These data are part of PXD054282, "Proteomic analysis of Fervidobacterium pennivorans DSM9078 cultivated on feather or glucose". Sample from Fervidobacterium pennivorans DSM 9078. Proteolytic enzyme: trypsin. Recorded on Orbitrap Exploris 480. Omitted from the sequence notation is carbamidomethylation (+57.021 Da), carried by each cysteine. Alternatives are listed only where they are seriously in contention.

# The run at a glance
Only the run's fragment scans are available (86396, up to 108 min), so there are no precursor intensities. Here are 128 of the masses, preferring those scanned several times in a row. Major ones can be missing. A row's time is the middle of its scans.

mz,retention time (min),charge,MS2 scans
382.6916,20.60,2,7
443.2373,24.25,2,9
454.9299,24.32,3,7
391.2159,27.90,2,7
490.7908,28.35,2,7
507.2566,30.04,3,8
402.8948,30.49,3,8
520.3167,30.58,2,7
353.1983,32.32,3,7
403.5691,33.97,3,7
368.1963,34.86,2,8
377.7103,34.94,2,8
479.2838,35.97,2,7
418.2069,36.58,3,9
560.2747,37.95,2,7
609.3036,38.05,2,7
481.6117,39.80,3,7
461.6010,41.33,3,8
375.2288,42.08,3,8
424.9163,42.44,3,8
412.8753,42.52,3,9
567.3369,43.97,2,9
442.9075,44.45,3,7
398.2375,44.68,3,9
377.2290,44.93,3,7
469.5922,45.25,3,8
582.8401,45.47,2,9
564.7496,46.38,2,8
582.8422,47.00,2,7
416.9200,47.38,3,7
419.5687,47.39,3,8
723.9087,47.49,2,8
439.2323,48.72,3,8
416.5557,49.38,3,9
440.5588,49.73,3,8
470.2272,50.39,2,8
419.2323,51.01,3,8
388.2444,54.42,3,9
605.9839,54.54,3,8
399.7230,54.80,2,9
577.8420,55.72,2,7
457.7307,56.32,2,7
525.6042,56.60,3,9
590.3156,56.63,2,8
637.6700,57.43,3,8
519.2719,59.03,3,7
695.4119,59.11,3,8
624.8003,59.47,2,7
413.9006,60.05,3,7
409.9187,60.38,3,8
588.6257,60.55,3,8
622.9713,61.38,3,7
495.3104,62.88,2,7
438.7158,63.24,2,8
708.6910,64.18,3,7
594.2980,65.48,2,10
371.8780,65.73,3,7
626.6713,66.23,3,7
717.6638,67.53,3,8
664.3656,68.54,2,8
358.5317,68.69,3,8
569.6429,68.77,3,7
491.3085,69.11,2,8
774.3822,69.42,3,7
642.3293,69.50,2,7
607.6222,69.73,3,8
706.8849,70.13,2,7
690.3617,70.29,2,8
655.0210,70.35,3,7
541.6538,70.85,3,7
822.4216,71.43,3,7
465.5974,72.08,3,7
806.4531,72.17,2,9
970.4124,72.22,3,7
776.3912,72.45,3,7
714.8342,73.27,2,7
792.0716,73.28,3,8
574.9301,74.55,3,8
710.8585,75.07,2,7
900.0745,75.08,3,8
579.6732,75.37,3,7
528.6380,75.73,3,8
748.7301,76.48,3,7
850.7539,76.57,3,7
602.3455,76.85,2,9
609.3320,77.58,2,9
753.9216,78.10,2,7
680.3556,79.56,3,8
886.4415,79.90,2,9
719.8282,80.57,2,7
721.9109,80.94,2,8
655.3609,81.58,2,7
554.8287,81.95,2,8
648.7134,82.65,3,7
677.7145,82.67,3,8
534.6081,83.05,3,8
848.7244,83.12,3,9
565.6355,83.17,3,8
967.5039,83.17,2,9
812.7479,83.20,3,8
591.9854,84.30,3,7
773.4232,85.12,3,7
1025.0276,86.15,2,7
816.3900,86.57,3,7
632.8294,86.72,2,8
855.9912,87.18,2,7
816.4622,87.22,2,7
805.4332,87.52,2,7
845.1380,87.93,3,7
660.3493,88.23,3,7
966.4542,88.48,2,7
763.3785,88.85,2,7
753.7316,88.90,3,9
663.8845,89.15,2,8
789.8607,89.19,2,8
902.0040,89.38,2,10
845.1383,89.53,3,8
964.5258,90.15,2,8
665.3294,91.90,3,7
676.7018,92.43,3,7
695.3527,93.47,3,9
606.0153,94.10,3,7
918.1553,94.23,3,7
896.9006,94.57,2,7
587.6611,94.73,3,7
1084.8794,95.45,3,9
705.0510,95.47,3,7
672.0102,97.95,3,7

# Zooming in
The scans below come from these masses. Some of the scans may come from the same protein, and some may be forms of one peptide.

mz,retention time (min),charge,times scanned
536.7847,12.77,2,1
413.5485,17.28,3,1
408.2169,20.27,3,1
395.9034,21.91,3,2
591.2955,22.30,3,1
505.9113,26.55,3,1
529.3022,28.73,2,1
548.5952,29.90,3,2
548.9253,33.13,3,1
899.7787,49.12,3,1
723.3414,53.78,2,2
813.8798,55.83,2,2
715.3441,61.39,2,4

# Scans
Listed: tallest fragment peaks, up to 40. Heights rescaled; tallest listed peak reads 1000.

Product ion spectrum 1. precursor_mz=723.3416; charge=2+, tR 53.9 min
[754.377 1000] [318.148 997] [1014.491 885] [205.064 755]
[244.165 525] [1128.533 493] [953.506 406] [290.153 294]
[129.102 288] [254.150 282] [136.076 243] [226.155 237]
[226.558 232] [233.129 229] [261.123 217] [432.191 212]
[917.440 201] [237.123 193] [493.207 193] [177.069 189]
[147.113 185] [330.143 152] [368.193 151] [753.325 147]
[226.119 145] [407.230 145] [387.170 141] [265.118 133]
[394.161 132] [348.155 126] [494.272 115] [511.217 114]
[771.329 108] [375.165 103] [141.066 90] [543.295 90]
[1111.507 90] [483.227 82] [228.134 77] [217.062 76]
Fragment annotation:
147.113	y1 +K
244.165	y2 +P
407.230	y3 +Y
754.377	y6 +PYS
917.440	y7 +Y
1014.491	y8 +P
1128.533	y9 +N
205.064	b2 +M[Oxidation]G
318.148	b3 +I
432.191	b4 +N
129.102	y1-H2O
226.155	y2-H2O
1111.507	y9-NH3
141.066	b2-CH4SO
254.150	b3-CH4SO
368.193	b4-CH4SO
177.069	a2
290.153	a3
228.134	internal IN
233.129	internal PY-CO
261.123	internal PY
330.143	internal PYS-H2O
348.155	internal PYS
375.165	internal NPY
511.217	internal YPYS
771.329	internal PYPYSY
136.076	imm. Y
Peptide call: M[Oxidation]GINPYPYSYPK
Assignment confidence: 99%
Runners-up: nothing close

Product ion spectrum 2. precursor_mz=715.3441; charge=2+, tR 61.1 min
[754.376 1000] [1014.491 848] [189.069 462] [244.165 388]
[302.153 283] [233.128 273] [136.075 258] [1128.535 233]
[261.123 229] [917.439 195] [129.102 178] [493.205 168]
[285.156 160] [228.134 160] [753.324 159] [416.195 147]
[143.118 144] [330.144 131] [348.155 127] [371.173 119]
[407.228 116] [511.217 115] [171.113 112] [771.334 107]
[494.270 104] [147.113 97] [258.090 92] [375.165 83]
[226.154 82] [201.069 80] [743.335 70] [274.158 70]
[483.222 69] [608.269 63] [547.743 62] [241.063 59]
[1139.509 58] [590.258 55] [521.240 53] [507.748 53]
Against scan 1, this peptide measures about 15.99 Da lighter. Recurring here: scan 1's y1, y2, y3, y6, y7, y8 and y9. Shifted by that mass: scan 1's b2 to 189.069, b3 to 302.153, b4 to 416.195.
Fragment annotation:
147.113	y1 +K
244.165	y2 +P
407.228	y3 +Y
754.376	y6 +PYS
917.439	y7 +Y
1014.491	y8 +P
507.748	y8^2
1128.535	y9 +N
189.069	b2 +MG
302.153	b3 +I
416.195	b4 +N
129.102	y1-H2O
226.154	y2-H2O
274.158	a3
143.118	internal GI-CO
171.113	internal GI
228.134	internal IN
233.128	internal PY-CO
261.123	internal PY
285.156	internal GIN
330.144	internal PYS-H2O
348.155	internal PYS
375.165	internal NPY
511.217	internal YPYS
521.240	internal PYPY
608.269	internal PYPYS
771.334	internal PYPYSY
136.075	imm. Y
Peptide call: MGINPYPYSYPK
Assignment confidence: 99%
Runners-up: nothing close

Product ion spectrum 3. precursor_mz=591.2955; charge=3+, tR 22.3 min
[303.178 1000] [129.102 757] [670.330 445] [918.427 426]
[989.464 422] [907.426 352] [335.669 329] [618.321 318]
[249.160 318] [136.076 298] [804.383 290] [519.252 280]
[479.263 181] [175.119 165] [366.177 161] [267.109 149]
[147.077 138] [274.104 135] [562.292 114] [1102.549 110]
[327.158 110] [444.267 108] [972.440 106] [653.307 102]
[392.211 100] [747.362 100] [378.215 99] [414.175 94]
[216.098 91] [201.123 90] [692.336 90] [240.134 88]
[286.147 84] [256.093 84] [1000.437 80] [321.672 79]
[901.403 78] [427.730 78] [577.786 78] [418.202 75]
Fragment annotation:
175.119	y1 +R
303.178	y2 +Q
418.202	y3 +D
519.252	y4 +T
618.321	y5 +V
747.362	y6 +E
804.383	y7 +G
918.427	y8 +N
989.464	y9 +A
1102.549	y10 +L
670.330	b5
335.669	b5^2
392.211	b6^2 +L
427.730	b7^2 +A
577.786	b10^2 +NGE
286.147	y2-NH3
901.403	y8-NH3
972.440	y9-NH3
240.134	b2-NH3
653.307	b5-NH3
327.158	b5-NH3^2
201.123	internal VT
267.109	internal EH
414.175	internal FEH
Peptide call: KQFEHLANGEVTDQR
Assignment confidence: 99%
Runners-up: nothing close

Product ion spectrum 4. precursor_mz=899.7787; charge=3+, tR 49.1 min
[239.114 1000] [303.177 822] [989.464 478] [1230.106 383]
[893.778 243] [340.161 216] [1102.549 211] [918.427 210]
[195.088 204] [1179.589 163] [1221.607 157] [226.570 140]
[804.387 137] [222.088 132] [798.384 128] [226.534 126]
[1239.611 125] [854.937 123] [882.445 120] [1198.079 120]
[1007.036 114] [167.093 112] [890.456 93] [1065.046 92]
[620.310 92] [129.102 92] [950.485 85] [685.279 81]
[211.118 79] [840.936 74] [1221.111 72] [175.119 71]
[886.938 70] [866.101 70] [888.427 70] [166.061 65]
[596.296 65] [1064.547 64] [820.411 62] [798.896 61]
Relative to scan 3, the neutral mass is about 925.45 Da heavier. The peaks in common include scan 3's y1, y2, y7, y8, y9 and y10. Shifted by that mass, divided by the ion's charge: that scan's b6^2 to 854.937 (b14^2 here), b7^2 to 890.456 (b15^2 here).
Fragment annotation:
175.119	y1 +R
303.177	y2 +Q
804.387	y7
918.427	y8 +N
989.464	y9 +A
1102.549	y10 +L
1239.611	y11 +H
620.310	y11^2
950.485	y16^2
1007.036	y17^2 +I
1064.547	y18^2 +D
1179.589	y20^2 +TE
1230.106	y21^2 +T
820.411	y21^3
866.101	y22^3 +H
239.114	b2 +TH
340.161	b3 +T
685.279	b6 +TED
854.937	b14^2
890.456	b15^2 +A
1198.079	b21^2
1221.607	y11-H2O
1221.111	y21-H2O^2
211.118	a2
893.778	parent-H2O^3
1065.046	y18^2 M+1
Peptide call: THTTEDIKKQFEHLANGEVTDQR
Assignment confidence: 99%
Runners-up: nothing close

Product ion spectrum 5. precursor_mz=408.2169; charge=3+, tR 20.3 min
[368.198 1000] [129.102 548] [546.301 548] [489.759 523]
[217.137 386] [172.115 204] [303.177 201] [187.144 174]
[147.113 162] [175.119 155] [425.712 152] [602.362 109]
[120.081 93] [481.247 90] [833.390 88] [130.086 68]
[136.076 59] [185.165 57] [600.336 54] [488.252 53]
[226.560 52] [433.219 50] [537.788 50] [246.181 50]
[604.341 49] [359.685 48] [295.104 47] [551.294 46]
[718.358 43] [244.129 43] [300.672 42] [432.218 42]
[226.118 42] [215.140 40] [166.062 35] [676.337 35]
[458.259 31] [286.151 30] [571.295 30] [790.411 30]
Fragment annotation:
175.119	y1 +R
303.177	y2 +Q
432.218	y3 +E
368.198	y5^2 +FR
425.712	y6^2 +D
489.759	y7^2 +K
546.301	y8^2 +L
488.252	b4
286.151	y2-NH3
571.295	y4-NH3
718.358	y5-NH3
359.685	y5-NH3^2
833.390	y6-NH3
481.247	y7-NH3^2
537.788	y8-NH3^2
217.137	a2
244.129	internal KD
433.219	internal FRE
120.081	imm. F
Peptide call: MLKDFREQR
Assignment confidence: 99%
Runners-up: nothing close

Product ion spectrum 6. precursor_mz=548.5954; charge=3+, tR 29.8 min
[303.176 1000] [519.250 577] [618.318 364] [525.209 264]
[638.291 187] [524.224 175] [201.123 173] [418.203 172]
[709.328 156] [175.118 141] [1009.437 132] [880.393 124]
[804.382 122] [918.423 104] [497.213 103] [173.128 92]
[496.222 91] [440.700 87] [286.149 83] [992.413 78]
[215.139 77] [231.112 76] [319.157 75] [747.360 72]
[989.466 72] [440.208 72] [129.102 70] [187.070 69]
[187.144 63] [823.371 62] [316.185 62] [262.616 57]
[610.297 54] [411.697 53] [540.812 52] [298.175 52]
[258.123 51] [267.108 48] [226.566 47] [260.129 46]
Relative to scan 3, the neutral mass is about 128.10 Da lighter. The peaks in common include that scan's y2, y3, y4, y5, y6, y7, y8 and y9.
Fragment annotation:
175.118	y1 +R
303.176	y2 +Q
418.203	y3 +D
519.250	y4 +T
260.129	y4^2
618.318	y5 +V
747.360	y6 +E
804.382	y7 +G
918.423	y8 +N
989.466	y9 +A
286.149	y2-NH3
258.123	b2-H2O
524.224	b4-H2O
525.209	b4-NH3
262.616	b4-H2O^2
638.291	b5-NH3
319.157	b5-H2O^2
709.328	b6-NH3
823.371	b7-NH3
411.697	b7-H2O^2
880.393	b8-NH3
440.208	b8-H2O^2
440.700	b8-NH3^2
1009.437	b9-NH3
173.128	internal VT-CO
187.070	internal GE
201.123	internal VT
267.108	internal EH
Peptide call: QFEHLANGEVTDQR
Assignment confidence: 99%
Runners-up: nothing close

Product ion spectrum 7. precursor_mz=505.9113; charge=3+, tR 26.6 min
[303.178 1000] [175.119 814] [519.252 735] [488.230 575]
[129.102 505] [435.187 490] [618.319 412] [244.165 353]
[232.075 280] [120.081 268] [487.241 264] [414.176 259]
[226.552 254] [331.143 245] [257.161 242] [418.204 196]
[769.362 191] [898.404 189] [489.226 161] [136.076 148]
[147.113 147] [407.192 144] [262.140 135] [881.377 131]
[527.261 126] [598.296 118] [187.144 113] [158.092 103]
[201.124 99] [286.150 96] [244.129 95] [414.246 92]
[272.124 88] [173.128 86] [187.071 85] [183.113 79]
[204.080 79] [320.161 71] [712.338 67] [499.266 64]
Compared with scan 6, the neutral mass is about 128.05 Da lighter. The peaks in common include scan 6's y1, y2, y3, y4 and y5.
Fragment annotation:
175.119	y1 +R
303.178	y2 +Q
418.204	y3 +D
519.252	y4 +T
618.319	y5 +V
414.176	b3 +FEH
527.261	b4 +L
598.296	b5 +A
712.338	b6 +N
769.362	b7 +G
898.404	b8 +E
158.092	y1-NH3
286.150	y2-NH3
881.377	b8-NH3
499.266	a4
173.128	internal VT-CO
183.113	internal VT-H2O
187.071	internal GE
201.124	internal VT
120.081	imm. F
Peptide call: FEHLANGEVTDQR
Assignment confidence: 99%
Runners-up: nothing close

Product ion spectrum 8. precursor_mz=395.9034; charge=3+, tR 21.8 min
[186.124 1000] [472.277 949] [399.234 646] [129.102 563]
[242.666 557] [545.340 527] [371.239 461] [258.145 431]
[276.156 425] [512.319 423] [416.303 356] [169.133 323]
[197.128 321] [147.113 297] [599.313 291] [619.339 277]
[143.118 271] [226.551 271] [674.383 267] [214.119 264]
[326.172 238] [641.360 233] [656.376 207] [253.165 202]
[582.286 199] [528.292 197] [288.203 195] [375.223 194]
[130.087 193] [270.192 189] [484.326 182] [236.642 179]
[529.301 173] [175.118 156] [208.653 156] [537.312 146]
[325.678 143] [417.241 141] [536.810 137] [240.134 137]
Fragment annotation:
147.113	y1 +K
208.653	y3^2 +LR
545.340	y4 +E
674.383	y5 +E
536.810	y8^2 +REI
270.192	b2 +IR
399.234	b3 +E
512.319	b4 +I
641.360	b5 +E
129.102	y1-H2O
130.087	y1-NH3
656.376	y5-H2O
528.292	y8-NH3^2
253.165	b2-NH3
371.239	a3
484.326	a4
537.312	y8^2 M+1
Peptide call: IREIEELRK
Assignment confidence: 99%
Runners-up: nothing close

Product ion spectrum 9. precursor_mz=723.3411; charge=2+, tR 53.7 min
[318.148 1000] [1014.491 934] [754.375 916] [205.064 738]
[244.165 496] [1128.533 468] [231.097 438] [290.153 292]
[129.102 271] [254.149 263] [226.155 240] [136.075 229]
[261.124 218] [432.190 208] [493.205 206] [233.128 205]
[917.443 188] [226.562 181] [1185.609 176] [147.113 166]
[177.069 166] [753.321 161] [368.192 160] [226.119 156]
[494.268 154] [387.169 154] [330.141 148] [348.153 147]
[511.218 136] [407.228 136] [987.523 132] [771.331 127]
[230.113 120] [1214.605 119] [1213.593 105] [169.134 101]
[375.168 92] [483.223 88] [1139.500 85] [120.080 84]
Same precursor as scan 1 and at about the same time. Shared peaks include that scan's b4, y1, y2, y3, y6, y7, y8 and y9.
Fragment annotation:
147.113	y1 +K
244.165	y2 +P
407.228	y3 +Y
754.375	y6 +PYS
917.443	y7 +Y
1014.491	y8 +P
1128.533	y9 +N
205.064	b2 +M[Oxidation]G
318.148	b3 +I
432.190	b4 +N
129.102	y1-H2O
226.155	y2-H2O
254.149	b3-CH4SO
368.192	b4-CH4SO
177.069	a2
290.153	a3
233.128	internal PY-CO
261.124	internal PY
348.153	internal PYS
375.168	internal NPY
511.218	internal YPYS
771.331	internal PYPYSY
136.075	imm. Y
Peptide call: M[Oxidation]GINPYPYSYPK
Assignment confidence: 99%
Runners-up: nothing close

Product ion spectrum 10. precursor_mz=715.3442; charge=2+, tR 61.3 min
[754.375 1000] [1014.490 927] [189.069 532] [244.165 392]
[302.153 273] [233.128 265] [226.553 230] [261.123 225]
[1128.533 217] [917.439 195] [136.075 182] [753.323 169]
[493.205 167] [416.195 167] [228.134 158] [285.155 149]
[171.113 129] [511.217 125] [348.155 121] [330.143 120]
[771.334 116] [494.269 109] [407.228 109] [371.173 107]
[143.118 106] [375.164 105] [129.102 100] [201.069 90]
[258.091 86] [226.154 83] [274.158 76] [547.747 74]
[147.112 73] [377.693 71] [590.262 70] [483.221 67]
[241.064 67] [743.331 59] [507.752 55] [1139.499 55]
Same precursor as scan 2 and at about the same time. Shared peaks include that scan's y1, y2, y3, y6, y7, y8, y8^2 and y9.
Fragment annotation:
147.112	y1 +K
244.165	y2 +P
407.228	y3 +Y
754.375	y6 +PYS
377.693	y6^2
917.439	y7 +Y
1014.490	y8 +P
507.752	y8^2
1128.533	y9 +N
189.069	b2 +MG
302.153	b3 +I
416.195	b4 +N
129.102	y1-H2O
226.154	y2-H2O
274.158	a3
143.118	internal GI-CO
171.113	internal GI
228.134	internal IN
233.128	internal PY-CO
261.123	internal PY
285.155	internal GIN
330.143	internal PYS-H2O
348.155	internal PYS
375.164	internal NPY
511.217	internal YPYS
771.334	internal PYPYSY
136.075	imm. Y
Peptide call: MGINPYPYSYPK
Assignment confidence: 99%
Runners-up: nothing close

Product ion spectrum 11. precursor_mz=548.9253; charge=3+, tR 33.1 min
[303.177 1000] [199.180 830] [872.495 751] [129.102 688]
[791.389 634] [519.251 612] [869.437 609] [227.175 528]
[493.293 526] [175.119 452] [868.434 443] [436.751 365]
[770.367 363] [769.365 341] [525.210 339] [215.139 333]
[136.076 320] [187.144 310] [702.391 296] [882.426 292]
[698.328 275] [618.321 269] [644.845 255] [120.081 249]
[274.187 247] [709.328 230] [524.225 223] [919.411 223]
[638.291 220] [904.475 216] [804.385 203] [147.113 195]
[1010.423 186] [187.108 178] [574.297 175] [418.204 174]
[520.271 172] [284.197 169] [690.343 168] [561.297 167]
Against scan 6, this peptide measures about 0.99 Da heavier. The peaks in common include that scan's y1, y2, y3, y4, y5 and y7. Shifted by that mass: scan 6's y8 to 919.411.
Fragment annotation:
175.119	y1 +R
303.177	y2 +Q
418.204	y3 +D
519.251	y4 +T
618.321	y5 +V
804.385	y7 +GE
919.411	y8 +N[Deamidated]
524.225	b4-H2O
525.210	b4-NH3
638.291	b5-NH3
709.328	b6-NH3
1010.423	b9-NH3
120.081	imm. F
Peptide call: QFEHLAN[Deamidated]GEVTDQR
Assignment confidence: 98%
Runners-up: nothing close

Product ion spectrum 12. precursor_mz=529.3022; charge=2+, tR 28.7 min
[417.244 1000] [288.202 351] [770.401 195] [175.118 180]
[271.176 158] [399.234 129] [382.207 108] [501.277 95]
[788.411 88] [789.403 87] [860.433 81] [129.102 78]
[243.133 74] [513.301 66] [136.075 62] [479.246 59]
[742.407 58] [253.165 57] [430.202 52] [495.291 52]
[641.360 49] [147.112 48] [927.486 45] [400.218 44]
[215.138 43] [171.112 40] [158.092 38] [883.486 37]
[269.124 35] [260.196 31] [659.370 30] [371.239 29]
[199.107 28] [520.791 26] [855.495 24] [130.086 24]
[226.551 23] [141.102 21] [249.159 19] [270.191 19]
Compared with scan 8, the neutral mass is about 128.10 Da lighter. Shared peaks include scan 8's b2, b3 and b5. Shifted by that mass: that scan's y4 to 417.244 (y3 here).
Fragment annotation:
175.118	y1 +R
288.202	y2 +L
417.244	y3 +E
659.370	y5 +IE
788.411	y6 +E
270.191	b2 +IR
399.234	b3 +E
641.360	b5 +IE
770.401	b6 +E
883.486	b7 +L
158.092	y1-NH3
271.176	y2-NH3
400.218	y3-NH3
927.486	y7-NH3
253.165	b2-NH3
382.207	b3-NH3
495.291	b4-NH3
371.239	a3
742.407	a6
855.495	a7
520.791	parent-NH3^2
215.138	internal EI-CO
243.133	internal EI
Peptide call: IREIEELR
Assignment confidence: 99%
Runners-up: nothing close

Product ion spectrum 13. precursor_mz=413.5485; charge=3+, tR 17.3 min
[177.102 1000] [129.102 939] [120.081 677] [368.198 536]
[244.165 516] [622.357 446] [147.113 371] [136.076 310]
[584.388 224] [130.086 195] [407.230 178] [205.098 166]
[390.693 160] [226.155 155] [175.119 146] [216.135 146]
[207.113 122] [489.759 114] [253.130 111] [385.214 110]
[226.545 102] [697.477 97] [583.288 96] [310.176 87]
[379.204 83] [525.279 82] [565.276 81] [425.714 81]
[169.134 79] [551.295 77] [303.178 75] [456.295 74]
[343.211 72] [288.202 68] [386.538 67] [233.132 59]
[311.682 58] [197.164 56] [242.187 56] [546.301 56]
Relative to scan 5, the neutral mass is about 15.99 Da heavier. The peaks in common include scan 5's y1, y2, y5^2, y6^2, y7^2 and y8^2.
Fragment annotation:
175.119	y1 +R
303.178	y2 +Q
368.198	y5^2 +FRE
425.714	y6^2 +D
489.759	y7^2 +K
546.301	y8^2 +L
233.132	a2
120.081	imm. F
Peptide call: M[Oxidation]LKDFREQR
Assignment confidence: 99%
Runners-up: nothing close

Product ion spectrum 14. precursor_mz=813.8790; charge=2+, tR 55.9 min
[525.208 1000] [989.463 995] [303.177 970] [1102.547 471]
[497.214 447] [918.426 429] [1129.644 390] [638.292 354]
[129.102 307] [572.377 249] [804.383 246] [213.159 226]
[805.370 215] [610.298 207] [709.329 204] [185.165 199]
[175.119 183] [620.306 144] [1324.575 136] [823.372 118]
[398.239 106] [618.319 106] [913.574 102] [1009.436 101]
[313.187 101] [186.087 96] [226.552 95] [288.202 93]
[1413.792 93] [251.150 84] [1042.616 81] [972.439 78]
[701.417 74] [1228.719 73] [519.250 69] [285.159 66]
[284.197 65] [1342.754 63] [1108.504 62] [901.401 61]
Against scan 6, the neutral mass is about 17.02 Da lighter. Recurring here: scan 6's y1, y2, y4, y5, y7, y8 and y9.
Fragment annotation:
175.119	y1 +R
303.177	y2 +Q
519.250	y4 +TD
618.319	y5 +V
804.383	y7 +GE
918.426	y8 +N
989.463	y9 +A
1102.547	y10 +L
620.306	y11^2 +H
525.208	b4
638.292	b5 +L
709.329	b6 +A
823.372	b7 +N
1009.436	b9 +GE
1108.504	b10 +V
1324.575	b12 +TD
901.401	y8-NH3
972.439	y9-NH3
497.214	a4
610.298	a5
805.370	parent-NH3^2
186.087	internal AN
251.150	internal HL
Peptide call: [Gln->pyro-Glu]-QFEHLANGEVTDQR
Assignment confidence: 99%
Runners-up: nothing close

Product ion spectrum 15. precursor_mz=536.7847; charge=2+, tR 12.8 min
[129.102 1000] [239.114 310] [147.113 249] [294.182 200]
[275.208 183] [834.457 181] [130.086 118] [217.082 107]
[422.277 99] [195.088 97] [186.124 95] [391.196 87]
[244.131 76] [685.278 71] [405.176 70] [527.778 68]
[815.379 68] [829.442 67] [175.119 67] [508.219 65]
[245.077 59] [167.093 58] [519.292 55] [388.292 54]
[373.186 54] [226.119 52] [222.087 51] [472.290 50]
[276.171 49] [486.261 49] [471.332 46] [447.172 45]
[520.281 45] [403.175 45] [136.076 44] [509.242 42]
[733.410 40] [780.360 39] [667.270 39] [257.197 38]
Fragment annotation:
147.113	y1 +K
275.208	y2 +K
388.292	y3 +I
733.410	y6 +TED
834.457	y7 +T
486.261	y8^2 +H
239.114	b2 +TH
685.278	b6
129.102	y1-H2O
130.086	y1-NH3
257.197	y2-H2O
667.270	b6-H2O
780.360	b7-H2O
527.778	parent-H2O^2
447.172	internal TTED
Peptide call: THTTEDIKK
Assignment confidence: 99%
Runners-up: nothing close

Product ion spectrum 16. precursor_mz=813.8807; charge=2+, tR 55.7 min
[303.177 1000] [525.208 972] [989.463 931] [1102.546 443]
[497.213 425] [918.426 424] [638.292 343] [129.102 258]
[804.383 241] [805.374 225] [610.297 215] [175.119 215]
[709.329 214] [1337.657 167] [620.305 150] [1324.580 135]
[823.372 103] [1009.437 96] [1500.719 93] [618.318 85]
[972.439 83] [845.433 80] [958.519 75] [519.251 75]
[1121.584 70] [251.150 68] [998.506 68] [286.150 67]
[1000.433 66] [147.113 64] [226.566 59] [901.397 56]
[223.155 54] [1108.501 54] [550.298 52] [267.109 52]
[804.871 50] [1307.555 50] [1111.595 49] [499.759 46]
The same precursor as scan 14 and at about the same time. The peaks in common include that scan's y2, y4, y5, y7, y8, y9, y10 and y11^2.
Fragment annotation:
175.119	y1 +R
303.177	y2 +Q
519.251	y4 +TD
618.318	y5 +V
804.383	y7 +GE
918.426	y8 +N
989.463	y9 +A
1102.546	y10 +L
620.305	y11^2 +H
525.208	b4
638.292	b5 +L
709.329	b6 +A
823.372	b7 +N
1009.437	b9 +GE
1108.501	b10 +V
1324.580	b12 +TD
286.150	y2-NH3
901.397	y8-NH3
972.439	y9-NH3
1307.555	b12-NH3
497.213	a4
610.297	a5
804.871	parent-H2O^2
223.155	internal HL-CO
251.150	internal HL
267.109	internal EH
Peptide call: [Gln->pyro-Glu]-QFEHLANGEVTDQR
Assignment confidence: 99%
Runners-up: nothing close

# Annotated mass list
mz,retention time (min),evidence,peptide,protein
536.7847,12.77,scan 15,THTTEDIKK,lysS
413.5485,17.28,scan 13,M[Oxidation]LKDFREQR,lysS
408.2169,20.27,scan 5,MLKDFREQR,lysS
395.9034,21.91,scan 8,IREIEELRK,lysS
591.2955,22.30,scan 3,KQFEHLANGEVTDQR,lysS
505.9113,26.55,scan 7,FEHLANGEVTDQR,lysS
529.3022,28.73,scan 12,IREIEELR,lysS
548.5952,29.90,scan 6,QFEHLANGEVTDQR,lysS
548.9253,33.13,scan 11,QFEHLAN[Deamidated]GEVTDQR,lysS
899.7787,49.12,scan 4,THTTEDIKKQFEHLANGEVTDQR,lysS
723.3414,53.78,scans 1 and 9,M[Oxidation]GINPYPYSYPK,lysS
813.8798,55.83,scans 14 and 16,[Gln->pyro-Glu]-QFEHLANGEVTDQR,lysS
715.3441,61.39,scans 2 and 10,MGINPYPYSYPK,lysS

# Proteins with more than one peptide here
- Scans 1, 2, 3, 4, 5, 6, 7, 8, 9, 10, 11, 12, 13, 14, 15 and 16: 9 peptides of Lysine--tRNA ligase (lysS, H9UDF1). These scans cover residues 1-53 of its 505 residues.